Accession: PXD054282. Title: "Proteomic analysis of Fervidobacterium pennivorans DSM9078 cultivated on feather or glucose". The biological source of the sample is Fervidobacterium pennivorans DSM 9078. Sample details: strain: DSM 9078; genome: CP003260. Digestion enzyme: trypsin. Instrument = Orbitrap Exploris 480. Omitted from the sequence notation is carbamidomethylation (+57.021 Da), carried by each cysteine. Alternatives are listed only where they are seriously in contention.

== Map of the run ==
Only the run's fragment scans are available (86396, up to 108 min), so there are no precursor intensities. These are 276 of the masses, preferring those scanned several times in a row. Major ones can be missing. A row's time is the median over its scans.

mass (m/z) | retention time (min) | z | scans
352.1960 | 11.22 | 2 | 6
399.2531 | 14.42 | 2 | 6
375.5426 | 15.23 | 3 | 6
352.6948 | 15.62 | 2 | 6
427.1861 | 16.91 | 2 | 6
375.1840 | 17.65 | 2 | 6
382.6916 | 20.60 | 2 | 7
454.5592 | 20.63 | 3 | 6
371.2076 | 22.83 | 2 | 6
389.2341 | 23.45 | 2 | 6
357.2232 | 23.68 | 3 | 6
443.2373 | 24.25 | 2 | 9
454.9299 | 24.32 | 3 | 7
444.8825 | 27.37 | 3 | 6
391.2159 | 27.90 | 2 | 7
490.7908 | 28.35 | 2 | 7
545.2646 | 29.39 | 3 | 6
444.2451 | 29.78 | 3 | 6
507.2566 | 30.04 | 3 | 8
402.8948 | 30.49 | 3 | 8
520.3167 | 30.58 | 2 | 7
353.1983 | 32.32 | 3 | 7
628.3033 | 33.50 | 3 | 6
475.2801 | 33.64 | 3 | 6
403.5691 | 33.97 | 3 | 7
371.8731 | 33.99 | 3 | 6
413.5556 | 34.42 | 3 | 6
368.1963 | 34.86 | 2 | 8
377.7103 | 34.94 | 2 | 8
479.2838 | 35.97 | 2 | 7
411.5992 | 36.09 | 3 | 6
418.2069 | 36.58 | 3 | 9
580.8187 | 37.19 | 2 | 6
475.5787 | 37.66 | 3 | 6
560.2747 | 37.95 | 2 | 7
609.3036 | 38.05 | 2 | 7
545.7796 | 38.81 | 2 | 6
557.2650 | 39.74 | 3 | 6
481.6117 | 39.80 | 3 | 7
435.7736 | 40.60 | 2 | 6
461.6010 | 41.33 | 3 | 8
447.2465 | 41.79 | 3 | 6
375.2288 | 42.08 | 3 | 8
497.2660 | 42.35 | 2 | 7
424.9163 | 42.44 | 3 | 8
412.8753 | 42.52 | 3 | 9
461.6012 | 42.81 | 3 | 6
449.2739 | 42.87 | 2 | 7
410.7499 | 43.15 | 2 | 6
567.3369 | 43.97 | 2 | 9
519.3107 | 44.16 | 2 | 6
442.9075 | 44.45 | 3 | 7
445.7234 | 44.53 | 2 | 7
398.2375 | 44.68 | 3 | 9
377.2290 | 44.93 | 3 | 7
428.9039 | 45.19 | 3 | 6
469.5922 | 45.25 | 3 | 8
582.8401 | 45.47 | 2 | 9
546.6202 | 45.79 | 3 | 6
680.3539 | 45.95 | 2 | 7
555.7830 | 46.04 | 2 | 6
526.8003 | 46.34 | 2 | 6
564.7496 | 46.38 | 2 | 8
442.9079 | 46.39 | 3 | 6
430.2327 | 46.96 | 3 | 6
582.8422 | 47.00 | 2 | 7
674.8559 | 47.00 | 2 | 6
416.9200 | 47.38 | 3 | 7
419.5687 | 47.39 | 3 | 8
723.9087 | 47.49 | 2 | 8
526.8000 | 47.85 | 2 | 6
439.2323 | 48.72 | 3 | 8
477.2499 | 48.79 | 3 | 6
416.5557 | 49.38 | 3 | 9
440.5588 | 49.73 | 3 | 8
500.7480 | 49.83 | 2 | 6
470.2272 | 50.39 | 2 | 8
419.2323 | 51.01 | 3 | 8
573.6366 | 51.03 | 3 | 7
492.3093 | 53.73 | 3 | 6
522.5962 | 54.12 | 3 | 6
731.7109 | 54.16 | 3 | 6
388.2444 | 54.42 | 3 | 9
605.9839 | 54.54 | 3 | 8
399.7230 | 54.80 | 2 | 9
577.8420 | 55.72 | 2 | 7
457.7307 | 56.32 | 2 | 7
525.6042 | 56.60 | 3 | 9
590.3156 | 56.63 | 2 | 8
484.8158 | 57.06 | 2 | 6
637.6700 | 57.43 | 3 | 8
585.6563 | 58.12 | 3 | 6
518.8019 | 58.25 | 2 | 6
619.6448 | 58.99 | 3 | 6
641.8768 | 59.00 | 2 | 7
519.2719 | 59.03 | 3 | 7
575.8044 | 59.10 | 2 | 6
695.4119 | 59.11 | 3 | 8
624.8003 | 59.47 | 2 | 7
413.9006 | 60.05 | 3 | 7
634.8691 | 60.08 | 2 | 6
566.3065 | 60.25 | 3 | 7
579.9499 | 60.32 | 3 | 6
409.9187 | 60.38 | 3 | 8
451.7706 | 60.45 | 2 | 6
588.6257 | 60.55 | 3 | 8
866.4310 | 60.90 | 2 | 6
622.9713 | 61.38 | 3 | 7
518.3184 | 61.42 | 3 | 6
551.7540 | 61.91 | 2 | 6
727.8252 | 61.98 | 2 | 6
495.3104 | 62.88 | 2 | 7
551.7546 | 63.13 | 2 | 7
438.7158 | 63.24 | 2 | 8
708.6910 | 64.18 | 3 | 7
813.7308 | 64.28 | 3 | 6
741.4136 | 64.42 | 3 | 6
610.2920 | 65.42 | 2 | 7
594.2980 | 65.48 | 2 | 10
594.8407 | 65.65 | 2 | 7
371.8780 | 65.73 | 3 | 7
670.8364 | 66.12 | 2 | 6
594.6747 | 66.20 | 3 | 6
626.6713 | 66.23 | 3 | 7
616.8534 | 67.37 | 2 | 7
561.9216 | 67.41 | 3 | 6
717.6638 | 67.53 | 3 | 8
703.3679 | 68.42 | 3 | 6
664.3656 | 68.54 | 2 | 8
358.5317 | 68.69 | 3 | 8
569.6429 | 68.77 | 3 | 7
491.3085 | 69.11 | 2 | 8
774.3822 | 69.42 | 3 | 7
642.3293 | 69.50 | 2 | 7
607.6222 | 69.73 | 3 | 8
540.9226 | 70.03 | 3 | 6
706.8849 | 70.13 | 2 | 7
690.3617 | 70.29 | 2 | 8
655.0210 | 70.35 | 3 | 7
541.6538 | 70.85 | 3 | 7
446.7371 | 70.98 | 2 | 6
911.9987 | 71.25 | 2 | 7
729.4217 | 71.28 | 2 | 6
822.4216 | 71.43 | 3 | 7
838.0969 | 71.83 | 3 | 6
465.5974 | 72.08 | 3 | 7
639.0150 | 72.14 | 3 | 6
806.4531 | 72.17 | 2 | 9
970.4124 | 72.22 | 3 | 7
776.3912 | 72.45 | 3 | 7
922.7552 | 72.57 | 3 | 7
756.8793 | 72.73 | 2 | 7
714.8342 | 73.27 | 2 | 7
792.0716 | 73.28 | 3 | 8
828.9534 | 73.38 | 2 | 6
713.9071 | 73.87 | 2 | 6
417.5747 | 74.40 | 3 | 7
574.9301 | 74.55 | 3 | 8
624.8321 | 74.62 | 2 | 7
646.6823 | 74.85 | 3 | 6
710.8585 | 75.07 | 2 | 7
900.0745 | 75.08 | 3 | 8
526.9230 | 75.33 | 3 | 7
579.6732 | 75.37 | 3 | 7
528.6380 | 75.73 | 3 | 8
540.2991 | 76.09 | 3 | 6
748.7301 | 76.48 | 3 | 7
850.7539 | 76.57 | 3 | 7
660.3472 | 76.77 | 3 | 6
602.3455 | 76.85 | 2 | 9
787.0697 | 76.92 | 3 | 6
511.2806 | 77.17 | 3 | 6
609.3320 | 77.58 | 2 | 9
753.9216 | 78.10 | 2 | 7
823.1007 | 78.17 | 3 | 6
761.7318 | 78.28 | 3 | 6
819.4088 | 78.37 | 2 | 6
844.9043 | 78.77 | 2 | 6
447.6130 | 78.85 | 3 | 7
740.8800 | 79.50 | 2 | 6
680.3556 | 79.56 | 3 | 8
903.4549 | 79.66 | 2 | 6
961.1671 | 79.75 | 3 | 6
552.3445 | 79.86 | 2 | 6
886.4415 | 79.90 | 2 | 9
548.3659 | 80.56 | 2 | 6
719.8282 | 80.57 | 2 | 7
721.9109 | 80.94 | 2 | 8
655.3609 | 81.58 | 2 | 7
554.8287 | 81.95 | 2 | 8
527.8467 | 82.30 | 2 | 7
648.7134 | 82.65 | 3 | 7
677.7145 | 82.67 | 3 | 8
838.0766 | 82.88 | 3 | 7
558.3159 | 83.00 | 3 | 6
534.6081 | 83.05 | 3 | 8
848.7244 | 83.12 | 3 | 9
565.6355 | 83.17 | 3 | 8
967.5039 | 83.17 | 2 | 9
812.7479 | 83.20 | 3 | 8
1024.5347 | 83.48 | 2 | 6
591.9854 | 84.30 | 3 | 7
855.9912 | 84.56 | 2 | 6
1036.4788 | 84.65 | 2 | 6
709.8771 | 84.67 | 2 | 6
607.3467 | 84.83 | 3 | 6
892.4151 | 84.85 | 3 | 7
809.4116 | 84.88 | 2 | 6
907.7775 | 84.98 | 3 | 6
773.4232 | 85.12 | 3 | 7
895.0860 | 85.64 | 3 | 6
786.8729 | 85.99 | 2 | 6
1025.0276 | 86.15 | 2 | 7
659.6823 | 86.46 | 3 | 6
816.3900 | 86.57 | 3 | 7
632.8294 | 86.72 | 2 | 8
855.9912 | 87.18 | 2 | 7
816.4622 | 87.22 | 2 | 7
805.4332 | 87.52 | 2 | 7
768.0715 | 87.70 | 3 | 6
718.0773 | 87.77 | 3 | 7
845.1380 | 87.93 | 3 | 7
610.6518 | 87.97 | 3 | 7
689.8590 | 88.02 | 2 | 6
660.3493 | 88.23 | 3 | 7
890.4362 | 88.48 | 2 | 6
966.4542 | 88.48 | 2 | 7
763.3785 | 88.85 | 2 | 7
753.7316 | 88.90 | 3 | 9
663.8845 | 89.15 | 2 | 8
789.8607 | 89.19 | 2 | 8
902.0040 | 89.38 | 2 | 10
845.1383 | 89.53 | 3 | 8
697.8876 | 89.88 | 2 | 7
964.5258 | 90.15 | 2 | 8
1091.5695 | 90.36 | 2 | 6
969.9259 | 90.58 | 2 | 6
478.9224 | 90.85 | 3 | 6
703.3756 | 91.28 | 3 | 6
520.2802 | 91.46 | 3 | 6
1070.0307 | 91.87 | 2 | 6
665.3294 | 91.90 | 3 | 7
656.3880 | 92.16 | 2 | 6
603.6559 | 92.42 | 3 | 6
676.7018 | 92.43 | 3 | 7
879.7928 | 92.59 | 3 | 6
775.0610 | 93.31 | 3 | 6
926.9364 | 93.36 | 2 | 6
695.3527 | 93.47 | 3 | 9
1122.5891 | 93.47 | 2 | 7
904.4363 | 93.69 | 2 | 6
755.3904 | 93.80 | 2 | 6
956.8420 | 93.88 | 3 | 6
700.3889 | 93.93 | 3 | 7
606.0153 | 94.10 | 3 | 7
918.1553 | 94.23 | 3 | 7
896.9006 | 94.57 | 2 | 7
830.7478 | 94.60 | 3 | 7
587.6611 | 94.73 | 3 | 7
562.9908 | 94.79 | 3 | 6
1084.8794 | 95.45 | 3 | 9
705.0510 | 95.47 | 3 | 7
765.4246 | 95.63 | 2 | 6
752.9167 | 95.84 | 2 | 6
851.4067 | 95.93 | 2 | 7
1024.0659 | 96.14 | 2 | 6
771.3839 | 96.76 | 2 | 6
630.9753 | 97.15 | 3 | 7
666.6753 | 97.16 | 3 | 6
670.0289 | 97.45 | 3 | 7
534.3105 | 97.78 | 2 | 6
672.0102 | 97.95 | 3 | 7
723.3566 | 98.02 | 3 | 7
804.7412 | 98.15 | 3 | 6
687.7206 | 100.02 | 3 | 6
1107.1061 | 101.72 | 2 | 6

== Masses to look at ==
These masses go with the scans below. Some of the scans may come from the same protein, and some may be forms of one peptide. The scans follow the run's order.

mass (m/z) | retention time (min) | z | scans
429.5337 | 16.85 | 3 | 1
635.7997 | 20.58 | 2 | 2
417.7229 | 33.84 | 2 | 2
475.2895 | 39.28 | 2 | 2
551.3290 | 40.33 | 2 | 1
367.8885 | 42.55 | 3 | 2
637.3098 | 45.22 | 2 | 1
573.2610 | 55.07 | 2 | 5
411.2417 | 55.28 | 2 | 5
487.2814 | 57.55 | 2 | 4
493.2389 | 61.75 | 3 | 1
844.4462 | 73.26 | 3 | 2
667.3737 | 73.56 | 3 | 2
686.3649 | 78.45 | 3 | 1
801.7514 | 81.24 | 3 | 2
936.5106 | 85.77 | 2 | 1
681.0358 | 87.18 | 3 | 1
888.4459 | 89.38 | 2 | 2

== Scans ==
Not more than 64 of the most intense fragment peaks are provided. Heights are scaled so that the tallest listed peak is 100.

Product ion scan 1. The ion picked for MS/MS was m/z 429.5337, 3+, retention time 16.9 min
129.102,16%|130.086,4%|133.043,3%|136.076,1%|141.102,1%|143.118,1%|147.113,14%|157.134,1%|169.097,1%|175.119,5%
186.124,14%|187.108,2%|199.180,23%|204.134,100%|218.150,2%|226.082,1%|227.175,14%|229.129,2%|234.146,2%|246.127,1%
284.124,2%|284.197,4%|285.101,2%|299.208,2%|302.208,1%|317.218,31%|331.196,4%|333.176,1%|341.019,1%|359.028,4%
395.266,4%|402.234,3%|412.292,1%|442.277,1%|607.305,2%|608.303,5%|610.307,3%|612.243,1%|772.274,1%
What each peak is:
m/z 147.113: y(1) +K
m/z 234.146: y(2) +S
m/z 331.196: y(3) +P
m/z 402.234: y(4) +A
m/z 285.101: b(2) +M[Oxidation]H
m/z 612.243: b(5) +PTE
m/z 772.274: b(6) +C
m/z 129.102: y(1)-H2O
m/z 130.086: y(1)-NH3
m/z 133.043: C(cam) immonium
Shortlist:
1) M[Oxidation]HPTECIAPSK (0.90)
From: Aspartate/tyrosine/aromatic aminotransferase (Ferpe_1083, H9UCE5)

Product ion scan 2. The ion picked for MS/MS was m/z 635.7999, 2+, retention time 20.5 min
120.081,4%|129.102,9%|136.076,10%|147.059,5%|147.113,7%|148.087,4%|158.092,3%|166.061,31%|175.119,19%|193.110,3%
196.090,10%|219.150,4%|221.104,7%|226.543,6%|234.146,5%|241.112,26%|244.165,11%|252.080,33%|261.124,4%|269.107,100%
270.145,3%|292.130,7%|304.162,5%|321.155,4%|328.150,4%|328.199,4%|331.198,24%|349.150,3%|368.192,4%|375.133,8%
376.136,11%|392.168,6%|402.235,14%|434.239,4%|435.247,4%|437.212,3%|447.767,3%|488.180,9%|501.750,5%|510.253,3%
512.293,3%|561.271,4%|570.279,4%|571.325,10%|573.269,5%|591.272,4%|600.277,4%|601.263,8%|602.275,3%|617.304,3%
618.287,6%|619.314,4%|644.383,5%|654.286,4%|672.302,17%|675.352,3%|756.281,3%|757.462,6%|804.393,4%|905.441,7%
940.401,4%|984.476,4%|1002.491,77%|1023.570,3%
Relative to scan 1, the neutral mass is about 15.99 Da lighter. Recurring here: that scan's y(1), y(2), y(3) and y(4). Moved by the same mass: that scan's b(2) to 269.107, b(6) to 756.281.
What each peak is:
m/z 147.113: y(1) +K
m/z 234.146: y(2) +S
m/z 331.198: y(3) +P
m/z 402.235: y(4) +A
m/z 675.352: y(6) +CI
m/z 804.393: y(7) +E
m/z 905.441: y(8) +T
m/z 1002.491: y(9) +P
m/z 501.750: y(9)++
m/z 570.279: y(10)++ +H
m/z 269.107: b(2) +MH
m/z 756.281: b(6)
m/z 940.401: b(8) +IA
m/z 129.102: y(1)-H2O
m/z 984.476: y(9)-H2O
m/z 561.271: y(10)-H2O++
m/z 241.112: a(2)
m/z 328.150: int PTE
m/z 488.180: int PTEC
m/z 601.263: int PTECI
m/z 672.302: int PTECIA
Shortlist:
1) MHPTECIAPSK (0.99)
From: Aspartate/tyrosine/aromatic aminotransferase (Ferpe_1083, H9UCE5)

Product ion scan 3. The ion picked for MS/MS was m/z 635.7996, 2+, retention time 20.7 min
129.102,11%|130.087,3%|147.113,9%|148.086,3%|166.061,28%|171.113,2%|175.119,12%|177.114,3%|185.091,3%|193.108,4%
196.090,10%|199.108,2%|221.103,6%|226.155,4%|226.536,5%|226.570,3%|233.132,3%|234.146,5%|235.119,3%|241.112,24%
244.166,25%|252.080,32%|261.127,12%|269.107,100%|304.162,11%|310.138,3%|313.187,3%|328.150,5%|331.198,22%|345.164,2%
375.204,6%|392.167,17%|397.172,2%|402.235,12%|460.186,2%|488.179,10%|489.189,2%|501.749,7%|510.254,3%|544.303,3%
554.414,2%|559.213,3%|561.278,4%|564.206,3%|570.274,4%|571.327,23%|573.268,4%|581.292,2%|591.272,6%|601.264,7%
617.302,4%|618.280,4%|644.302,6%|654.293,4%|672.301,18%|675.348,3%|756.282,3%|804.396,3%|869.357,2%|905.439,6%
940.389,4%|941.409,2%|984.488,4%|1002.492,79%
Same precursor as scan 2 and at about the same time. The peaks in common include that scan's y(3), y(4), y(6), y(7), y(8), y(9), y(9)++ and y(10)++.
What each peak is:
m/z 147.113: y(1) +K
m/z 234.146: y(2) +S
m/z 331.198: y(3) +P
m/z 402.235: y(4) +A
m/z 675.348: y(6) +CI
m/z 804.396: y(7) +E
m/z 905.439: y(8) +T
m/z 1002.492: y(9) +P
m/z 501.749: y(9)++
m/z 570.274: y(10)++ +H
m/z 269.107: b(2) +MH
m/z 756.282: b(6)
m/z 869.357: b(7) +I
m/z 129.102: y(1)-H2O
m/z 130.087: y(1)-NH3
m/z 313.187: y(3)-H2O
m/z 984.488: y(9)-H2O
m/z 561.278: y(10)-H2O++
m/z 241.112: a(2)
m/z 171.113: int PT-CO
m/z 185.091: int PS
m/z 199.108: int PT
m/z 235.119: int HP
m/z 310.138: int PTE-H2O
m/z 328.150: int PTE
m/z 488.179: int PTEC
m/z 601.264: int PTECI
m/z 672.301: int PTECIA
Shortlist:
1) MHPTECIAPSK (0.99)
From: Aspartate/tyrosine/aromatic aminotransferase (Ferpe_1083, H9UCE5)

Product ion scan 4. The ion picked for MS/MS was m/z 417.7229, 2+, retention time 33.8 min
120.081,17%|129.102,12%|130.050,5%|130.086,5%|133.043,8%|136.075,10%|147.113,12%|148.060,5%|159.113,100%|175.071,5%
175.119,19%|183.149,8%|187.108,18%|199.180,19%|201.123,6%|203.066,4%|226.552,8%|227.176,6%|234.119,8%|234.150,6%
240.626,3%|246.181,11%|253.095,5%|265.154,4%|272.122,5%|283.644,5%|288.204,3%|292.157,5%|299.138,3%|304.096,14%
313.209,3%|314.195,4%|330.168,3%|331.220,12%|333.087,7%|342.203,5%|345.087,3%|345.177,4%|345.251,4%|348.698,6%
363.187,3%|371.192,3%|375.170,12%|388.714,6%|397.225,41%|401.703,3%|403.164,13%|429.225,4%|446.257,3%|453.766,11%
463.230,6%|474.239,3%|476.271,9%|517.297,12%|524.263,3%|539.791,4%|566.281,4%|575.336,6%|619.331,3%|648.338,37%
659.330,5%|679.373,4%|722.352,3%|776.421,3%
What each peak is:
m/z 147.113: y(1) +K
m/z 246.181: y(2) +V
m/z 345.251: y(3) +V
m/z 517.297: y(5) +GD
m/z 648.338: y(6) +M
m/z 187.108: b(2) +SV
m/z 375.170: b(4) +MG
m/z 129.102: y(1)-H2O
m/z 130.086: y(1)-NH3
m/z 159.113: a(2)
m/z 272.122: int GDV
m/z 304.096: int MGD
m/z 371.192: int GDVV
m/z 403.164: int VMGD
Shortlist:
1) SVMGDVVK (0.99)
From: Anti-sigma factor antagonist (Ferpe_0996, H9UC62)

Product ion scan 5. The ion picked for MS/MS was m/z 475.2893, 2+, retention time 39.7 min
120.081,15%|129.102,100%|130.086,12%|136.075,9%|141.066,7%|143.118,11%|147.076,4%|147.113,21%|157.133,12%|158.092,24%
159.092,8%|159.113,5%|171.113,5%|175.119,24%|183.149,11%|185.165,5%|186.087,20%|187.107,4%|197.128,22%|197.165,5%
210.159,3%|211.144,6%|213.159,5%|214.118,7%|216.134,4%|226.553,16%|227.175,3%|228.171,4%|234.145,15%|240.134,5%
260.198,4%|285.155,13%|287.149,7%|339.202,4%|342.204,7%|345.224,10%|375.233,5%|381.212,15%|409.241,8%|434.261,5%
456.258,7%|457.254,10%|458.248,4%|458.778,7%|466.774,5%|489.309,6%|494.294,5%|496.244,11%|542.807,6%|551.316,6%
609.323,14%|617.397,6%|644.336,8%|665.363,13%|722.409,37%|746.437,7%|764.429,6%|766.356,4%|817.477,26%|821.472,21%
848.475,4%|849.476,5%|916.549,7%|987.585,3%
What each peak is:
m/z 147.113: y(1) +K
m/z 234.145: y(2) +S
m/z 381.212: y(3) +F
m/z 496.244: y(4) +D
m/z 609.323: y(5) +L
m/z 722.409: y(6) +I
m/z 821.472: y(7) +V
m/z 228.171: b(2) +KV
m/z 129.102: y(1)-H2O
m/z 130.086: y(1)-NH3
m/z 216.134: y(2)-H2O
m/z 210.159: b(2)-H2O
m/z 211.144: b(2)-NH3
m/z 466.774: parent-NH3++
m/z 342.204: int ILD
m/z 120.081: F immonium
Shortlist:
1) KVILDFSK (0.99)
From: Anti-sigma factor antagonist (Ferpe_0996, H9UC62)

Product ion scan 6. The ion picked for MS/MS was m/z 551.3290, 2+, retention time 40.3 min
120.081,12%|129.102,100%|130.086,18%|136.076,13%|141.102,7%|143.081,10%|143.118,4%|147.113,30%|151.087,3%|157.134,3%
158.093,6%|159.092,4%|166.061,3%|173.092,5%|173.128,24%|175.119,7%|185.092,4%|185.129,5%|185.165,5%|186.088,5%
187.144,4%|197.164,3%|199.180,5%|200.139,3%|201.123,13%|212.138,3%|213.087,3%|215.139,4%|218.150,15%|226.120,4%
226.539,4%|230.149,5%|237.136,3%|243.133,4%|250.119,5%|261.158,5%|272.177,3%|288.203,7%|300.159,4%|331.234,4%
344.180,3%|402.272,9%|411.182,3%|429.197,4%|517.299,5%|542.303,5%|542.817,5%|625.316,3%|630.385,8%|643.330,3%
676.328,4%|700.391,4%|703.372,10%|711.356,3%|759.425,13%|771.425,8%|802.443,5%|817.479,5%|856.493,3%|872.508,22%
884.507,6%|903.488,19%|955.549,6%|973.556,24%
What each peak is:
m/z 147.113: y(1) +K
m/z 218.150: y(2) +A
m/z 331.234: y(3) +L
m/z 402.272: y(4) +A
m/z 517.299: y(5) +D
m/z 630.385: y(6) +I
m/z 759.425: y(7) +E
m/z 872.508: y(8) +L
m/z 973.556: y(9) +T
m/z 230.149: b(2) +KT
m/z 700.391: b(6)
m/z 771.425: b(7) +A
m/z 884.507: b(8) +L
m/z 955.549: b(9) +A
m/z 129.102: y(1)-H2O
m/z 130.086: y(1)-NH3
m/z 200.139: y(2)-H2O
m/z 201.123: y(2)-NH3
m/z 212.138: b(2)-H2O
m/z 542.817: parent-NH3++
m/z 344.180: int TLE
m/z 429.197: int EIDA
Shortlist:
1) KTLEIDALAK (0.99)
From: Aspartate/tyrosine/aromatic aminotransferase (Ferpe_1083, H9UCE5)

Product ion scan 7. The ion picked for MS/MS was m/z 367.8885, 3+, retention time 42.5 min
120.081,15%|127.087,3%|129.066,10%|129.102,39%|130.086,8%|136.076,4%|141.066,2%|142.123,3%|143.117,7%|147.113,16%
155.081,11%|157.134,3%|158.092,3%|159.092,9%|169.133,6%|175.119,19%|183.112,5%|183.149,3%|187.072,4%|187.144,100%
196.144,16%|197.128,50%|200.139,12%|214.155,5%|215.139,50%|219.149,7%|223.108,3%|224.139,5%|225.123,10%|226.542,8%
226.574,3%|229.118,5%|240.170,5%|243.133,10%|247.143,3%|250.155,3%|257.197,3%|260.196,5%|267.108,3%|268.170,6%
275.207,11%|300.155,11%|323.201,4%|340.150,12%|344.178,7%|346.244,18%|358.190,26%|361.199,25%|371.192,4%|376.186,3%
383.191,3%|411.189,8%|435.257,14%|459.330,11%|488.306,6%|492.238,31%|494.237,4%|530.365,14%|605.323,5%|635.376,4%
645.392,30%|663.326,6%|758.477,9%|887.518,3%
What each peak is:
m/z 147.113: y(1) +K
m/z 275.207: y(2) +K
m/z 346.244: y(3) +A
m/z 459.330: y(4) +L
m/z 530.365: y(5) +A
m/z 645.392: y(6) +D
m/z 323.201: y(6)++
m/z 758.477: y(7) +I
m/z 887.518: y(8) +E
m/z 215.139: b(2) +TL
m/z 344.178: b(3) +E
m/z 129.102: y(1)-H2O
m/z 130.086: y(1)-NH3
m/z 257.197: y(2)-H2O
m/z 435.257: y(8)-H2O++
m/z 197.128: b(2)-H2O
m/z 187.144: a(2)
m/z 187.072: int DA
m/z 200.139: int AK
m/z 225.123: int LE-H2O
m/z 229.118: int ID
m/z 243.133: int LE
m/z 300.155: int IDA
m/z 371.192: int DALA
Shortlist:
1) TLEIDALAKK (0.99)
From: Aspartate/tyrosine/aromatic aminotransferase (Ferpe_1083, H9UCE5)

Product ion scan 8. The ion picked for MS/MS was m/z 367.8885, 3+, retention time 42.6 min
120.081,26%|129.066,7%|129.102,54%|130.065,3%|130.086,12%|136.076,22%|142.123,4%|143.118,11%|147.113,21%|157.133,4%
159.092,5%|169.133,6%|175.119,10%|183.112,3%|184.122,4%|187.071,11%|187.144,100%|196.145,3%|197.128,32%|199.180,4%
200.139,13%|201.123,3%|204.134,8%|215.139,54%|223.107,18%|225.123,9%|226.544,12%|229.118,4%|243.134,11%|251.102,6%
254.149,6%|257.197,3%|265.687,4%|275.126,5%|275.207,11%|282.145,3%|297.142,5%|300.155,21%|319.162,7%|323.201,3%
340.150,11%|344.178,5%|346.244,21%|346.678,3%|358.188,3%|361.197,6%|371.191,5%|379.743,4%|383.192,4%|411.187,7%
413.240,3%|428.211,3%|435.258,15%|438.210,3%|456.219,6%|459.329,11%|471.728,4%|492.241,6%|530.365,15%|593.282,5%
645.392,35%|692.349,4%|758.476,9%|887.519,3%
The same precursor as scan 7 and at about the same time. Recurring here: that scan's y(2), y(3), y(4), y(5), y(6), y(6)++, y(7) and y(8).
What each peak is:
m/z 147.113: y(1) +K
m/z 275.207: y(2) +K
m/z 346.244: y(3) +A
m/z 459.329: y(4) +L
m/z 530.365: y(5) +A
m/z 265.687: y(5)++
m/z 645.392: y(6) +D
m/z 323.201: y(6)++
m/z 758.476: y(7) +I
m/z 379.743: y(7)++
m/z 887.519: y(8) +E
m/z 215.139: b(2) +TL
m/z 344.178: b(3) +E
m/z 129.102: y(1)-H2O
m/z 130.086: y(1)-NH3
m/z 257.197: y(2)-H2O
m/z 435.258: y(8)-H2O++
m/z 197.128: b(2)-H2O
m/z 187.144: a(2)
m/z 187.071: int DA
m/z 200.139: int AK
m/z 201.123: int ID-CO
m/z 225.123: int LE-H2O
m/z 229.118: int ID
m/z 243.134: int LE
m/z 300.155: int IDA
m/z 371.191: int DALA
m/z 413.240: int IDAL
Shortlist:
1) TLEIDALAKK (0.99)
From: Aspartate/tyrosine/aromatic aminotransferase (Ferpe_1083, H9UCE5)

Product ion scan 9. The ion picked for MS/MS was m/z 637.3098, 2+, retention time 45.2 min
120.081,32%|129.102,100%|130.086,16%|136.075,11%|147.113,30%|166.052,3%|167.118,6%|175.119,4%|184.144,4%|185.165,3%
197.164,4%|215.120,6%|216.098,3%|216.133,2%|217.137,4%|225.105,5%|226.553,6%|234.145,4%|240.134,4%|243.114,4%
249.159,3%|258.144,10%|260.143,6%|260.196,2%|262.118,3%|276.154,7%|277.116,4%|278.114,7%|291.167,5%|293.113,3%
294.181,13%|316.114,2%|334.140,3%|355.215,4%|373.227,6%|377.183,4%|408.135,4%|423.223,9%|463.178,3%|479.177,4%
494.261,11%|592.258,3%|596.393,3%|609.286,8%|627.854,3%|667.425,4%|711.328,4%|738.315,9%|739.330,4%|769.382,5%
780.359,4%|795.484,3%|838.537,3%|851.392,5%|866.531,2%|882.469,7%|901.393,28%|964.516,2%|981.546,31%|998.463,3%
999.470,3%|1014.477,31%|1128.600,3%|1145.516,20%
What each peak is:
m/z 147.113: y(1) +K
m/z 276.154: y(2) +E
m/z 423.223: y(3) +F
m/z 494.261: y(4) +A
m/z 609.286: y(5) +D
m/z 901.393: y(7) +YE
m/z 1014.477: y(8) +I
m/z 1145.516: y(9) +M
m/z 260.143: b(2) +KM
m/z 373.227: b(3) +I
m/z 780.359: b(6) +YED
m/z 851.392: b(7) +A
m/z 998.463: b(8) +F
m/z 129.102: y(1)-H2O
m/z 130.086: y(1)-NH3
m/z 258.144: y(2)-H2O
m/z 592.258: y(5)-NH3
m/z 243.114: b(2)-NH3
m/z 355.215: b(3)-H2O
m/z 277.116: int FE
m/z 293.113: int YE
m/z 316.114: int EDA
m/z 334.140: int DAF
m/z 479.177: int YEDA
m/z 120.081: F immonium
m/z 136.075: Y immonium
m/z 999.470: b(8) isotope
Shortlist:
1) KMIYEDAFEK (0.99)
From: Anti-sigma factor antagonist (Ferpe_0996, H9UC62)

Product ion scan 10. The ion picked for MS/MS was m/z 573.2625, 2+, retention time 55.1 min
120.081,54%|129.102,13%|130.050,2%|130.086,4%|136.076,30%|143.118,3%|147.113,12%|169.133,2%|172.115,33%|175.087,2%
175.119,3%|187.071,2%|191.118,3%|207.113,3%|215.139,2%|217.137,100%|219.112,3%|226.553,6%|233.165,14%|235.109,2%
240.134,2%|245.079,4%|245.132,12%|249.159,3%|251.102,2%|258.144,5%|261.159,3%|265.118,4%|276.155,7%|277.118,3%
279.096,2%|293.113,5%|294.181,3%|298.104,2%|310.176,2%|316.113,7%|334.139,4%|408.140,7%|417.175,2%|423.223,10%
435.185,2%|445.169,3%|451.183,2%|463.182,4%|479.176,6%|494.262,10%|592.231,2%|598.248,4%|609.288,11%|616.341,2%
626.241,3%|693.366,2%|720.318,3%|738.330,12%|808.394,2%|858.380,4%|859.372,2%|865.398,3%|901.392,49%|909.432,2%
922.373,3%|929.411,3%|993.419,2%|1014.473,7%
Compared with scan 9, this peptide measures about 128.09 Da lighter. The peaks in common include scan 9's y(1), y(2), y(3), y(4), y(5), y(7) and y(8). Moved by the same mass: scan 9's b(3) to 245.132 (b(2) here).
What each peak is:
m/z 147.113: y(1) +K
m/z 276.155: y(2) +E
m/z 423.223: y(3) +F
m/z 494.262: y(4) +A
m/z 609.288: y(5) +D
m/z 738.330: y(6) +E
m/z 901.392: y(7) +Y
m/z 1014.473: y(8) +I
m/z 245.132: b(2) +MI
m/z 129.102: y(1)-H2O
m/z 130.086: y(1)-NH3
m/z 258.144: y(2)-H2O
m/z 720.318: y(6)-H2O
m/z 217.137: a(2)
m/z 187.071: int DA
m/z 191.118: int AF-CO
m/z 219.112: int AF
m/z 245.079: int ED
m/z 265.118: int YE-CO
m/z 277.118: int FE
m/z 293.113: int YE
m/z 298.104: int EDA-H2O
m/z 316.113: int EDA
m/z 334.139: int DAF
m/z 408.140: int YED
m/z 463.182: int EDAF
m/z 479.176: int YEDA
m/z 120.081: F immonium
m/z 136.076: Y immonium
Shortlist:
1) MIYEDAFEK (0.99)
From: Anti-sigma factor antagonist (Ferpe_0996, H9UC62)

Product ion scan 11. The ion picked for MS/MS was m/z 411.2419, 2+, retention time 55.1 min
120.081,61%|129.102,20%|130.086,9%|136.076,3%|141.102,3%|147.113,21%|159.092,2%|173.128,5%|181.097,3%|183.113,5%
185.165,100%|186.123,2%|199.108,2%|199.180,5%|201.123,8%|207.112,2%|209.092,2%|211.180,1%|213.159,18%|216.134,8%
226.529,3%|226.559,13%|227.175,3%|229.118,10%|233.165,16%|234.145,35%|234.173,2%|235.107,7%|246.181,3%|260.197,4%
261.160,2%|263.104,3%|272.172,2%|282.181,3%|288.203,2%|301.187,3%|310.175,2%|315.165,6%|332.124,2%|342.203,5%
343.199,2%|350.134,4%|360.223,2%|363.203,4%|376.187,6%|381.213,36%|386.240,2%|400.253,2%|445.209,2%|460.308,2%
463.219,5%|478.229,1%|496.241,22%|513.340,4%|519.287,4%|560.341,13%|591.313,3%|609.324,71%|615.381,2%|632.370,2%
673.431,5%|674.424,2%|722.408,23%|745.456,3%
Relative to scan 5, the neutral mass is about 128.09 Da lighter. The peaks in common include scan 5's y(1), y(2), y(3), y(4), y(5) and y(6).
What each peak is:
m/z 147.113: y(1) +K
m/z 234.145: y(2) +S
m/z 381.213: y(3) +F
m/z 496.241: y(4) +D
m/z 609.324: y(5) +L
m/z 722.408: y(6) +I
m/z 213.159: b(2) +VI
m/z 129.102: y(1)-H2O
m/z 130.086: y(1)-NH3
m/z 216.134: y(2)-H2O
m/z 363.203: y(3)-H2O
m/z 478.229: y(4)-H2O
m/z 591.313: y(5)-H2O
m/z 185.165: a(2)
m/z 199.180: int IL-CO
m/z 201.123: int LD-CO
m/z 207.112: int FS-CO
m/z 227.175: int IL
m/z 229.118: int LD
m/z 235.107: int FS
m/z 263.104: int DF
m/z 332.124: int DFS-H2O
m/z 342.203: int ILD
m/z 350.134: int DFS
m/z 376.187: int LDF
m/z 463.219: int LDFS
m/z 120.081: F immonium
Shortlist:
1) VILDFSK (0.95)
From: Anti-sigma factor antagonist (Ferpe_0996, H9UC62)

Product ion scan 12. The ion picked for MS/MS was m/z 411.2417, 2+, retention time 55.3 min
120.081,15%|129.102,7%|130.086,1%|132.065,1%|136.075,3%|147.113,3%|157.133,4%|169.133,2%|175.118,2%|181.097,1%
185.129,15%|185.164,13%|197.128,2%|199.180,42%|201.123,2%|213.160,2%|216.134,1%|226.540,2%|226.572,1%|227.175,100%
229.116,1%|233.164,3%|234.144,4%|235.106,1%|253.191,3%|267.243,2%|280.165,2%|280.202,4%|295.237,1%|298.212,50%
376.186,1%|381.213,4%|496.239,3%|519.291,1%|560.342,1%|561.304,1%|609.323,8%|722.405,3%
Same precursor as scan 11 and at about the same time. Recurring here: scan 11's b(2), y(1), y(2), y(3), y(4), y(5) and y(6).
What each peak is:
m/z 147.113: y(1) +K
m/z 234.144: y(2) +S
m/z 381.213: y(3) +F
m/z 496.239: y(4) +D
m/z 609.323: y(5) +L
m/z 722.405: y(6) +I
m/z 213.160: b(2) +VI
m/z 129.102: y(1)-H2O
m/z 130.086: y(1)-NH3
m/z 216.134: y(2)-H2O
m/z 185.164: a(2)
m/z 120.081: F immonium
Shortlist:
1) VILDFSK (0.95)
From: Anti-sigma factor antagonist (Ferpe_0996, H9UC62)

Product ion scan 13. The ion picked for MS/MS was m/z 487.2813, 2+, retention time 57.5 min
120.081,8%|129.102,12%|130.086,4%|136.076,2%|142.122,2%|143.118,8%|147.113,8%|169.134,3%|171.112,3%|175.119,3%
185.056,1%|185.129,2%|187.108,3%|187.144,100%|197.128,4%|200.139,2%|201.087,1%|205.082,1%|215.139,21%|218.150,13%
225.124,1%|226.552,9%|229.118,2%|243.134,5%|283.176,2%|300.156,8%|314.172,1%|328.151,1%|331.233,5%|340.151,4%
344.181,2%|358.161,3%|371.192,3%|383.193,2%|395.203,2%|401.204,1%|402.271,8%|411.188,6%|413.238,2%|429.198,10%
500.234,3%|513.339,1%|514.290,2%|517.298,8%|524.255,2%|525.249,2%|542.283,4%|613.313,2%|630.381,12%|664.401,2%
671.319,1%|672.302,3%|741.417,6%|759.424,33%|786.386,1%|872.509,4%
Against scan 6, the neutral mass is about 128.10 Da lighter. Recurring here: scan 6's y(1), y(2), y(3), y(4), y(5), y(6), y(7) and y(8).
What each peak is:
m/z 147.113: y(1) +K
m/z 218.150: y(2) +A
m/z 331.233: y(3) +L
m/z 402.271: y(4) +A
m/z 517.298: y(5) +D
m/z 630.381: y(6) +I
m/z 759.424: y(7) +E
m/z 872.509: y(8) +L
m/z 215.139: b(2) +TL
m/z 344.181: b(3) +E
m/z 129.102: y(1)-H2O
m/z 130.086: y(1)-NH3
m/z 200.139: y(2)-H2O
m/z 741.417: y(7)-H2O
m/z 197.128: b(2)-H2O
m/z 187.144: a(2)
m/z 185.129: int AL
m/z 225.124: int LE-H2O
m/z 229.118: int ID
m/z 243.134: int LE
m/z 300.156: int IDA
m/z 340.151: int EID-H2O
m/z 358.161: int EID
m/z 371.192: int DALA
m/z 413.238: int IDAL
m/z 429.198: int EIDA
Shortlist:
1) TLEIDALAK (0.99)
From: Aspartate/tyrosine/aromatic aminotransferase (Ferpe_1083, H9UCE5)

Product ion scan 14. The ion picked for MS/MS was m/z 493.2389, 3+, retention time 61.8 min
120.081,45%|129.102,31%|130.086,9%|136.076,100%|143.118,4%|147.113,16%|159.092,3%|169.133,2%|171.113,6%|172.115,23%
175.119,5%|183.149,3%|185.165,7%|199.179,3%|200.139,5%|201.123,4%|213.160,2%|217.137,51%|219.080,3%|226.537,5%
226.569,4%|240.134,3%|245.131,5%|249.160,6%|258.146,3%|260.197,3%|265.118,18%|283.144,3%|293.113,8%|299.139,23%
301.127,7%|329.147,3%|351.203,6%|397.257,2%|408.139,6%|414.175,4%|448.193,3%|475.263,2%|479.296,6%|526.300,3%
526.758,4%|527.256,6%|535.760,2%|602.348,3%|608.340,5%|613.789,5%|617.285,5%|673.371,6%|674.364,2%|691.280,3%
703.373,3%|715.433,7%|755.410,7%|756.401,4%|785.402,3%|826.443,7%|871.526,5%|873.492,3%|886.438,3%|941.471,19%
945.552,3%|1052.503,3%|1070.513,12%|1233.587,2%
Against scan 10, the neutral mass is about 332.18 Da heavier. Shared peaks include that scan's b(2) and y(1). Shifted by that mass: scan 10's y(2) to 608.340 (y(5) here), y(3) to 755.410 (y(6) here), y(4) to 826.443 (y(7) here), y(5) to 941.471 (y(8) here), y(6) to 1070.513 (y(9) here).
What each peak is:
m/z 147.113: y(1) +K
m/z 351.203: y(3) +GF
m/z 479.296: y(4) +K
m/z 608.340: y(5) +E
m/z 755.410: y(6) +F
m/z 826.443: y(7) +A
m/z 941.471: y(8) +D
m/z 1070.513: y(9) +E
m/z 535.760: y(9)++
m/z 1233.587: y(10) +Y
m/z 617.285: y(10)++
m/z 245.131: b(2) +MI
m/z 129.102: y(1)-H2O
m/z 130.086: y(1)-NH3
m/z 1052.503: y(9)-H2O
m/z 526.758: y(9)-H2O++
m/z 217.137: a(2)
m/z 240.134: int EK-H2O
m/z 258.146: int EK
m/z 265.118: int YE-CO
m/z 293.113: int YE
m/z 408.139: int YED
m/z 120.081: F immonium
m/z 136.076: Y immonium
Shortlist:
1) MIYEDAFEKGFK (0.99)
From: Anti-sigma factor antagonist (Ferpe_0996, H9UC62)

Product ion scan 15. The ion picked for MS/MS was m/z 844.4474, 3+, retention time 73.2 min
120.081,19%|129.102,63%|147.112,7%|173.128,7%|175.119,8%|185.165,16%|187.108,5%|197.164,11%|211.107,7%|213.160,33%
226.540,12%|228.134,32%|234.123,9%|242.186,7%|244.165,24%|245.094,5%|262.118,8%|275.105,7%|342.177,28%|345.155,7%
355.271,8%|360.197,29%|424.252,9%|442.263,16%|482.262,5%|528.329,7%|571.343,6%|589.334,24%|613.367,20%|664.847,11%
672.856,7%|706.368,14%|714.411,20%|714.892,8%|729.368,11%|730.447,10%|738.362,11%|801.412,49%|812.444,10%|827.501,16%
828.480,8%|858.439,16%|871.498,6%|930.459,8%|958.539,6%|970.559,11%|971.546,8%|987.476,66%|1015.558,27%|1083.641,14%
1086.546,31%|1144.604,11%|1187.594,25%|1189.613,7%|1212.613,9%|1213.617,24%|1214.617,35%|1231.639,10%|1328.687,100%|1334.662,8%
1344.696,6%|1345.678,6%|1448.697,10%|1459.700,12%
What each peak is:
m/z 147.112: y(1) +K
m/z 244.165: y(2) +P
m/z 442.263: y(4) +PT
m/z 589.334: y(5) +F
m/z 801.412: y(7) +PD
m/z 930.459: y(8) +E
m/z 987.476: y(9) +G
m/z 1086.546: y(10) +V
m/z 1187.594: y(11) +T
m/z 1334.662: y(12) +F
m/z 1448.697: y(13) +N
m/z 242.186: b(2) +KL
m/z 355.271: b(3) +L
m/z 571.343: b(5) +SE
m/z 871.498: b(8) +GKD
m/z 970.559: b(9) +V
m/z 1083.641: b(10) +I
m/z 1144.604: b(21)++
m/z 129.102: y(1)-H2O
m/z 424.252: y(4)-H2O
m/z 714.892: b(13)-NH3++
m/z 120.081: F immonium
Shortlist:
1) KLLSEGKDVINFTVGEPDFPTPK (0.99)
From: Aspartate/tyrosine/aromatic aminotransferase (Ferpe_1083, H9UCE5)

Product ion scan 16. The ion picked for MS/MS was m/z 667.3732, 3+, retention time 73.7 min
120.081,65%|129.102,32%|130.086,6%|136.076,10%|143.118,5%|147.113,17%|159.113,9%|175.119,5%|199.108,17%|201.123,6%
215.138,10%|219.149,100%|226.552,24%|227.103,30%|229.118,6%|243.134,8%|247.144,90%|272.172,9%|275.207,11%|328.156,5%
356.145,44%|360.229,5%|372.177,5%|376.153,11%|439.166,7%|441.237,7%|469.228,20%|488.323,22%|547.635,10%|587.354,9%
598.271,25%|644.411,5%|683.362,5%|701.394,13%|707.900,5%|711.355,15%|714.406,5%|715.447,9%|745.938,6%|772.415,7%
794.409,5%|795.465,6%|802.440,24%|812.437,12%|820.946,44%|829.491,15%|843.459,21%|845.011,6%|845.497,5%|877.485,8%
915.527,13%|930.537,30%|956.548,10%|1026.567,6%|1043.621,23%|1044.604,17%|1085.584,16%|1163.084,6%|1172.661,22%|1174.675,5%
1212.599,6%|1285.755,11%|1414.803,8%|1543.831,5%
What each peak is:
m/z 147.113: y(1) +K
m/z 275.207: y(2) +K
m/z 644.411: y(5) +QQI
m/z 715.447: y(6) +A
m/z 829.491: y(7) +N
m/z 930.537: y(8) +T
m/z 1043.621: y(9) +L
m/z 1172.661: y(10) +E
m/z 1285.755: y(11) +L
m/z 1414.803: y(12) +E
m/z 707.900: y(12)++
m/z 1543.831: y(13) +E
m/z 772.415: y(13)++
m/z 820.946: y(14)++ +P
m/z 547.635: y(14)+++
m/z 877.485: y(15)++ +I
m/z 247.144: b(2) +FV
m/z 360.229: b(3) +I
m/z 129.102: y(1)-H2O
m/z 130.086: y(1)-NH3
m/z 812.437: y(14)-NH3++
m/z 219.149: a(2)
m/z 199.108: int PE-CO
m/z 215.138: int LT
m/z 227.103: int PE
m/z 243.134: int EL
m/z 356.145: int PEE
m/z 372.177: int EEL
m/z 469.228: int IPEE
m/z 598.271: int PEELE
m/z 711.355: int PEELEL
m/z 120.081: F immonium
Shortlist:
1) FVIPEELELTNAQQIKK (0.99)
From: Anti-sigma factor antagonist (Ferpe_0996, H9UC62)

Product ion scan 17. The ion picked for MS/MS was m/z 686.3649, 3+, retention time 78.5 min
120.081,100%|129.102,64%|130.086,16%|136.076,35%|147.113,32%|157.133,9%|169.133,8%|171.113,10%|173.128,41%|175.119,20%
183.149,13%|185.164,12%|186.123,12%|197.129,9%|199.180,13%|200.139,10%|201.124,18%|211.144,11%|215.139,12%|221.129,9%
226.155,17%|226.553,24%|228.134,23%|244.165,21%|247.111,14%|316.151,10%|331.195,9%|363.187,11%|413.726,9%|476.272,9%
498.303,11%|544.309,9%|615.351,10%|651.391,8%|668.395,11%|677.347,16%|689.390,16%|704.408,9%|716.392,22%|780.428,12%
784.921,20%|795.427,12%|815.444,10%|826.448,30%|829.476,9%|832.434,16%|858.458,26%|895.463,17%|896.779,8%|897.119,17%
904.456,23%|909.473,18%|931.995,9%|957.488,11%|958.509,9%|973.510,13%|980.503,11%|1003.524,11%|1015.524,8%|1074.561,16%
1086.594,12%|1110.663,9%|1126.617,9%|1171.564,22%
What each peak is:
m/z 147.113: y(1) +K
m/z 689.390: y(6)
m/z 826.448: y(7) +H
m/z 413.726: y(7)++
m/z 1086.594: y(9) +FL
m/z 129.102: y(1)-H2O
m/z 130.086: y(1)-NH3
m/z 228.134: int GAV
m/z 316.151: int LDS
m/z 120.081: F immonium
Shortlist:
1) QALM[Oxidation]NAGAVVFLHLDSNIK (0.60)
From: Anti-sigma factor antagonist (Ferpe_0996, H9UC62), if the peptide is right

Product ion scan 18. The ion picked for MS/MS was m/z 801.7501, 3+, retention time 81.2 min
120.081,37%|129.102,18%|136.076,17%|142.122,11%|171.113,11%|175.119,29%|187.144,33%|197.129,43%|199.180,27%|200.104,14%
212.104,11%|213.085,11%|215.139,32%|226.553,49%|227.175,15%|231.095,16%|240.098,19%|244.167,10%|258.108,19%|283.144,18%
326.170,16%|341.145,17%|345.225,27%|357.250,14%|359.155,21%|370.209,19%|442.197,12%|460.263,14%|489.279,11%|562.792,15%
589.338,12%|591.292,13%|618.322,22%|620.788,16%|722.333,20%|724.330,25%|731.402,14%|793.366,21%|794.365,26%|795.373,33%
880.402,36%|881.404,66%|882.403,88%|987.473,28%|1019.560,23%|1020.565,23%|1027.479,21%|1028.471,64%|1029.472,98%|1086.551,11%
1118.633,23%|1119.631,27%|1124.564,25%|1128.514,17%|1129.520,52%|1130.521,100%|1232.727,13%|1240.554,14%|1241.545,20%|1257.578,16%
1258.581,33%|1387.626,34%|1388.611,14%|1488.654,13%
Against scan 15, this peptide measures about 128.09 Da lighter. Shared peaks include scan 15's y(2), y(5), y(9) and y(10). Shifted by that mass: scan 15's b(3) to 227.175 (b(2) here).
What each peak is:
m/z 244.167: y(2) +PK
m/z 589.338: y(5) +FPT
m/z 987.473: y(9)
m/z 1086.551: y(10) +V
m/z 227.175: b(2) +LL
m/z 129.102: y(1)-H2O
m/z 199.180: a(2)
m/z 120.081: F immonium
Shortlist:
1) LLSEGKDVINFTVGEPDFPTPK (0.60)
From: Aspartate/tyrosine/aromatic aminotransferase (Ferpe_1083, H9UCE5), if the peptide is right
Probable second peptide in the scan: ITEQTFSAMMDAVR/2 at m/z 800.38, with y(1) 175.119, b(2) 215.139, y(3) 345.225, y(5) 591.292, y(6) 722.333, y(8) 880.402, y(9) 1027.479

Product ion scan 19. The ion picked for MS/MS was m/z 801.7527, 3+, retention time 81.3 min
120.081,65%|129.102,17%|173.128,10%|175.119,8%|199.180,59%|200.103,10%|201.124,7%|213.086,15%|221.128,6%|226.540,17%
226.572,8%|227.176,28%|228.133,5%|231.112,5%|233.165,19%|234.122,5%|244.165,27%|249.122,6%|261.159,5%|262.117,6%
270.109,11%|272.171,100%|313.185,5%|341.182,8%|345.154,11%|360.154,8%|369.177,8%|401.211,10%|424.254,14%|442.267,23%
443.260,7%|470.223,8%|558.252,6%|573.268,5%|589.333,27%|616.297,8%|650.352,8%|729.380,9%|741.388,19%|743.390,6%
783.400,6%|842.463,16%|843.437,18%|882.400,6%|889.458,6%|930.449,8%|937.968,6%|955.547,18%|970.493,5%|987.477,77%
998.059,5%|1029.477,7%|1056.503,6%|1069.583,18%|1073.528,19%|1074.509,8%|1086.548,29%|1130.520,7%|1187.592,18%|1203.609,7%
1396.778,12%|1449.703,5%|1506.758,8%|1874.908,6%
Compared with scan 15, this peptide measures about 128.08 Da lighter. Shared peaks include scan 15's y(2), y(4), y(5), y(8), y(9), y(10) and y(11). Shifted by that mass: that scan's b(9) to 842.463 (b(8) here), b(10) to 955.547 (b(9) here).
What each peak is:
m/z 244.165: y(2) +PK
m/z 442.267: y(4) +PT
m/z 589.333: y(5) +F
m/z 401.211: y(7)++ +PD
m/z 930.449: y(8) +E
m/z 987.477: y(9) +G
m/z 1086.548: y(10) +V
m/z 1187.592: y(11) +T
m/z 227.176: b(2) +LL
m/z 743.390: b(7)
m/z 842.463: b(8) +V
m/z 955.547: b(9) +I
m/z 1069.583: b(10) +N
m/z 129.102: y(1)-H2O
m/z 424.254: y(4)-H2O
m/z 783.400: y(7)-H2O
m/z 650.352: b(12)-H2O++
m/z 199.180: a(2)
m/z 173.128: int LS-CO
m/z 201.124: int LS
m/z 213.086: int PD
m/z 221.128: int FT-CO
m/z 228.133: int IN
m/z 231.112: int FT-H2O
m/z 234.122: int NF-CO
m/z 249.122: int FT
m/z 262.117: int NF
m/z 360.154: int PDF
m/z 558.252: int PDFPT
m/z 120.081: F immonium
Shortlist:
1) LLSEGKDVINFTVGEPDFPTPK (0.99)
From: Aspartate/tyrosine/aromatic aminotransferase (Ferpe_1083, H9UCE5)

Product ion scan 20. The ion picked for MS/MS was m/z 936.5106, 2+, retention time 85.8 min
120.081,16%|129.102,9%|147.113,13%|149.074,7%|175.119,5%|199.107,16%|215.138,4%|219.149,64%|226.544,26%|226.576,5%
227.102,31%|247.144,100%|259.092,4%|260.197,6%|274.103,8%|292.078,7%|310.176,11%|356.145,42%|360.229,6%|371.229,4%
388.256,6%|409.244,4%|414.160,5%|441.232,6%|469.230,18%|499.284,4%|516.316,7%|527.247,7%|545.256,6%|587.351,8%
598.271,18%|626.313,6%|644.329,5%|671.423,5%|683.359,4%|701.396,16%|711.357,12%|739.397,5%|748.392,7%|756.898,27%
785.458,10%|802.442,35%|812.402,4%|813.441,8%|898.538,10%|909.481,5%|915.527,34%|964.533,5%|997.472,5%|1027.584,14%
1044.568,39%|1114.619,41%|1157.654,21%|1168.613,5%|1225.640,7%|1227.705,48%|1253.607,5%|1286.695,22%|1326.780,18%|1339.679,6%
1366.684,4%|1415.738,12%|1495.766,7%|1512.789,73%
Compared with scan 16, the neutral mass is about 128.09 Da lighter. Recurring here: scan 16's b(2), b(3) and y(1). Moved by the same mass: that scan's y(5) to 516.316 (y(4) here), y(6) to 587.351 (y(5) here), y(7) to 701.396 (y(6) here), y(8) to 802.442 (y(7) here), y(9) to 915.527 (y(8) here).
What each peak is:
m/z 147.113: y(1) +K
m/z 260.197: y(2) +I
m/z 388.256: y(3) +Q
m/z 516.316: y(4) +Q
m/z 587.351: y(5) +A
m/z 701.396: y(6) +N
m/z 802.442: y(7) +T
m/z 915.527: y(8) +L
m/z 1044.568: y(9) +E
m/z 1157.654: y(10) +L
m/z 1286.695: y(11) +E
m/z 1415.738: y(12) +E
m/z 1512.789: y(13) +P
m/z 756.898: y(13)++
m/z 813.441: y(14)++ +I
m/z 247.144: b(2) +FV
m/z 360.229: b(3) +I
m/z 129.102: y(1)-H2O
m/z 371.229: y(3)-NH3
m/z 499.284: y(4)-NH3
m/z 1495.766: y(13)-NH3
m/z 748.392: y(13)-NH3++
m/z 1339.679: b(12)-NH3
m/z 219.149: a(2)
m/z 199.107: int PE-CO
m/z 215.138: int LT
m/z 227.102: int PE
m/z 259.092: int EE
m/z 356.145: int PEE
m/z 469.230: int IPEE
m/z 598.271: int PEELE
m/z 711.357: int PEELEL
m/z 120.081: F immonium
Shortlist:
1) FVIPEELELTNAQQIK (0.99)
From: Anti-sigma factor antagonist (Ferpe_0996, H9UC62)

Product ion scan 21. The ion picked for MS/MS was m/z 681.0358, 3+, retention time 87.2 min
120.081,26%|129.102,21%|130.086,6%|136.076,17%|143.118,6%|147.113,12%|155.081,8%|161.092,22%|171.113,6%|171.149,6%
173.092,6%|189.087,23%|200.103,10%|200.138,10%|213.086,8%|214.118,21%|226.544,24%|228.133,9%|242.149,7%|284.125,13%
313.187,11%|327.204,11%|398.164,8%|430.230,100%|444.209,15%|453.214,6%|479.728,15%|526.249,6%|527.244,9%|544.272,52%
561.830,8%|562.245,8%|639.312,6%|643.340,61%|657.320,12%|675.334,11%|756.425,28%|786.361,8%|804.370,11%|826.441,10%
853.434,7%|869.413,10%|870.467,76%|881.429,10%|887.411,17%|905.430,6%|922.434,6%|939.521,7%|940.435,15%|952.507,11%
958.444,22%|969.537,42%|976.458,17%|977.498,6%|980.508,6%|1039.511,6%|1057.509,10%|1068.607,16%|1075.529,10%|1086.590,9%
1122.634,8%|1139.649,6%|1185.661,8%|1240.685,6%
What each peak is:
m/z 147.113: y(1) +K
m/z 826.441: y(7)
m/z 939.521: y(8) +L
m/z 1086.590: y(9) +F
m/z 1185.661: y(10) +V
m/z 200.103: b(2) +QA
m/z 313.187: b(3) +L
m/z 129.102: y(1)-H2O
m/z 130.086: y(1)-NH3
m/z 120.081: F immonium
Shortlist:
1) QALMNAGAVVFLHLDSNIK (0.90)
From: Anti-sigma factor antagonist (Ferpe_0996, H9UC62)

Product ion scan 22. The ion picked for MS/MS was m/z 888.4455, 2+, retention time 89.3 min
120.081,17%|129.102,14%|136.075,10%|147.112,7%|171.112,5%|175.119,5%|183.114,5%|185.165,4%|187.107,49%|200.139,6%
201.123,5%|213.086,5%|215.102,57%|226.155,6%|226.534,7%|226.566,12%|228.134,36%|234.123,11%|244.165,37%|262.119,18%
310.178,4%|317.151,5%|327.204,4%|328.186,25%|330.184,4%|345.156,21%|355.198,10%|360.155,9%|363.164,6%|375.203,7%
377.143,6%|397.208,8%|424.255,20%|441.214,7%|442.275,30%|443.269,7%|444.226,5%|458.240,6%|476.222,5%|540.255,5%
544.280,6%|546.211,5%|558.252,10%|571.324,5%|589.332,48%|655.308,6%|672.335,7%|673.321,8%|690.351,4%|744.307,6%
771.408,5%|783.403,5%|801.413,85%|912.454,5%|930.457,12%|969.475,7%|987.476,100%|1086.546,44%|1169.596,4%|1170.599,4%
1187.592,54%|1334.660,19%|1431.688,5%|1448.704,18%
Against scan 19, this peptide measures about 627.36 Da lighter. Recurring here: that scan's y(2), y(5), y(8), y(9), y(10) and y(11). Shifted by that mass: that scan's b(8) to 215.102 (b(2) here), b(9) to 328.186 (b(3) here).
What each peak is:
m/z 147.112: y(1) +K
m/z 244.165: y(2) +P
m/z 589.332: y(5) +FPT
m/z 801.413: y(7) +PD
m/z 930.457: y(8) +E
m/z 987.476: y(9) +G
m/z 1086.546: y(10) +V
m/z 1187.592: y(11) +T
m/z 1334.660: y(12) +F
m/z 1448.704: y(13) +N
m/z 215.102: b(2) +DV
m/z 328.186: b(3) +I
m/z 690.351: b(6) +NFT
m/z 1431.688: b(13)
m/z 129.102: y(1)-H2O
m/z 226.155: y(2)-H2O
m/z 327.204: y(3)-H2O
m/z 424.255: y(4)-H2O
m/z 571.324: y(5)-H2O
m/z 783.403: y(7)-H2O
m/z 969.475: y(9)-H2O
m/z 310.178: b(3)-H2O
m/z 672.335: b(6)-H2O
m/z 673.321: b(6)-NH3
m/z 771.408: b(7)-H2O
m/z 187.107: a(2)
m/z 183.114: int TV-H2O
m/z 200.139: int IN-CO
m/z 201.123: int TV
m/z 213.086: int PD
m/z 228.134: int IN
m/z 234.123: int NF-CO
m/z 262.119: int NF
m/z 345.156: int NFT-H2O
m/z 360.155: int PDF
m/z 363.164: int NFT
m/z 375.203: int INF
m/z 558.252: int PDFPT
m/z 655.308: int PDFPTP
m/z 120.081: F immonium
Shortlist:
1) DVINFTVGEPDFPTPK (0.99)
From: Aspartate/tyrosine/aromatic aminotransferase (Ferpe_1083, H9UCE5)

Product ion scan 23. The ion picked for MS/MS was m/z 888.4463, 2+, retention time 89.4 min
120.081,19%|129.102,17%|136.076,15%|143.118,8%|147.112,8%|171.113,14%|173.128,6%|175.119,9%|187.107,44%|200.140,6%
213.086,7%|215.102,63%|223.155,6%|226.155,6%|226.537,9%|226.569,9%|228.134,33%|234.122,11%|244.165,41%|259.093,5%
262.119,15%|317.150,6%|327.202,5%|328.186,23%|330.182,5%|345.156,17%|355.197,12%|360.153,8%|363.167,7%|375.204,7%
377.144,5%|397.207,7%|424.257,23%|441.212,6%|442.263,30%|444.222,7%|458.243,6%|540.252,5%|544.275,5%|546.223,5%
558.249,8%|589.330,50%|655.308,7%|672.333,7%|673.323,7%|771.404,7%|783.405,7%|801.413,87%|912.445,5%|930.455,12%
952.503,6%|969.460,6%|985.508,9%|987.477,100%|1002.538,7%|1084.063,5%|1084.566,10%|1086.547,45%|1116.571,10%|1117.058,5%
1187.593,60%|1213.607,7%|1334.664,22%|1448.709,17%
Same precursor as scan 22 and at about the same time. The peaks in common include scan 22's y(5), y(7), y(8), y(9), y(10), y(11), y(12) and y(13).
What each peak is:
m/z 147.112: y(1) +K
m/z 244.165: y(2) +P
m/z 442.263: y(4) +PT
m/z 589.330: y(5) +F
m/z 801.413: y(7) +PD
m/z 930.455: y(8) +E
m/z 987.477: y(9) +G
m/z 1086.547: y(10) +V
m/z 1187.593: y(11) +T
m/z 1334.664: y(12) +F
m/z 1448.709: y(13) +N
m/z 215.102: b(2) +DV
m/z 328.186: b(3) +I
m/z 129.102: y(1)-H2O
m/z 226.155: y(2)-H2O
m/z 327.202: y(3)-H2O
m/z 424.257: y(4)-H2O
m/z 783.405: y(7)-H2O
m/z 912.445: y(8)-H2O
m/z 969.460: y(9)-H2O
m/z 672.333: b(6)-H2O
m/z 673.323: b(6)-NH3
m/z 771.404: b(7)-H2O
m/z 187.107: a(2)
m/z 200.140: int IN-CO
m/z 213.086: int PD
m/z 228.134: int IN
m/z 234.122: int NF-CO
m/z 262.119: int NF
m/z 345.156: int NFT-H2O
m/z 360.153: int PDF
m/z 363.167: int NFT
m/z 375.204: int INF
m/z 655.308: int PDFPTP
m/z 120.081: F immonium
Shortlist:
1) DVINFTVGEPDFPTPK (0.99)
From: Aspartate/tyrosine/aromatic aminotransferase (Ferpe_1083, H9UCE5)

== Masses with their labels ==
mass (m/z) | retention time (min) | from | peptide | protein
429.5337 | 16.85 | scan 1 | M[Oxidation]HPTECIAPSK | Aspartate/tyrosine/aromatic aminotransferase (H9UCE5)
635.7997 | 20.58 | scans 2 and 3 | MHPTECIAPSK | Aspartate/tyrosine/aromatic aminotransferase (H9UCE5)
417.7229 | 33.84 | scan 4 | SVMGDVVK | Anti-sigma factor antagonist (H9UC62)
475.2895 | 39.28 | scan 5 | KVILDFSK | Anti-sigma factor antagonist (H9UC62)
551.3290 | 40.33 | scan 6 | KTLEIDALAK | Aspartate/tyrosine/aromatic aminotransferase (H9UCE5)
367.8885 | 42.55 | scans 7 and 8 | TLEIDALAKK | Aspartate/tyrosine/aromatic aminotransferase (H9UCE5)
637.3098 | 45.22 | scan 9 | KMIYEDAFEK | Anti-sigma factor antagonist (H9UC62)
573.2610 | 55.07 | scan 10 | MIYEDAFEK | Anti-sigma factor antagonist (H9UC62)
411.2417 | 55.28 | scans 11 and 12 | VILDFSK | Anti-sigma factor antagonist (H9UC62)
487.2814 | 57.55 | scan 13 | TLEIDALAK | Aspartate/tyrosine/aromatic aminotransferase (H9UCE5)
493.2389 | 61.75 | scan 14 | MIYEDAFEKGFK | Anti-sigma factor antagonist (H9UC62)
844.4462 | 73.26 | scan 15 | KLLSEGKDVINFTVGEPDFPTPK | Aspartate/tyrosine/aromatic aminotransferase (H9UCE5)
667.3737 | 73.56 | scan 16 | FVIPEELELTNAQQIKK | Anti-sigma factor antagonist (H9UC62)
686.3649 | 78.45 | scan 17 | QALM[Oxidation]NAGAVVFLHLDSNIK (uncertain) | Anti-sigma factor antagonist (H9UC62), if the peptide is right
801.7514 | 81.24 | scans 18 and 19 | LLSEGKDVINFTVGEPDFPTPK | Aspartate/tyrosine/aromatic aminotransferase (H9UCE5)
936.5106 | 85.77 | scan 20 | FVIPEELELTNAQQIK | Anti-sigma factor antagonist (H9UC62)
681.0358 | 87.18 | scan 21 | QALMNAGAVVFLHLDSNIK | Anti-sigma factor antagonist (H9UC62)
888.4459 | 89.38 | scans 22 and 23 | DVINFTVGEPDFPTPK | Aspartate/tyrosine/aromatic aminotransferase (H9UCE5)

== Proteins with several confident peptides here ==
- Scans 1, 2, 3, 6, 7, 8, 13, 15, 19, 22 and 23: 7 peptides of Aspartate/tyrosine/aromatic aminotransferase (Ferpe_1083, H9UCE5). These scans cover residues 1-43 of its 376 residues. Scan 18 may belong here too.
- Scans 4, 5, 9, 10, 11, 12, 14, 16, 20 and 21: 9 peptides of Anti-sigma factor antagonist (Ferpe_0996, H9UC62). These scans cover residues 4-48 and 66-84 of its 111 residues. Scan 17 may belong here too.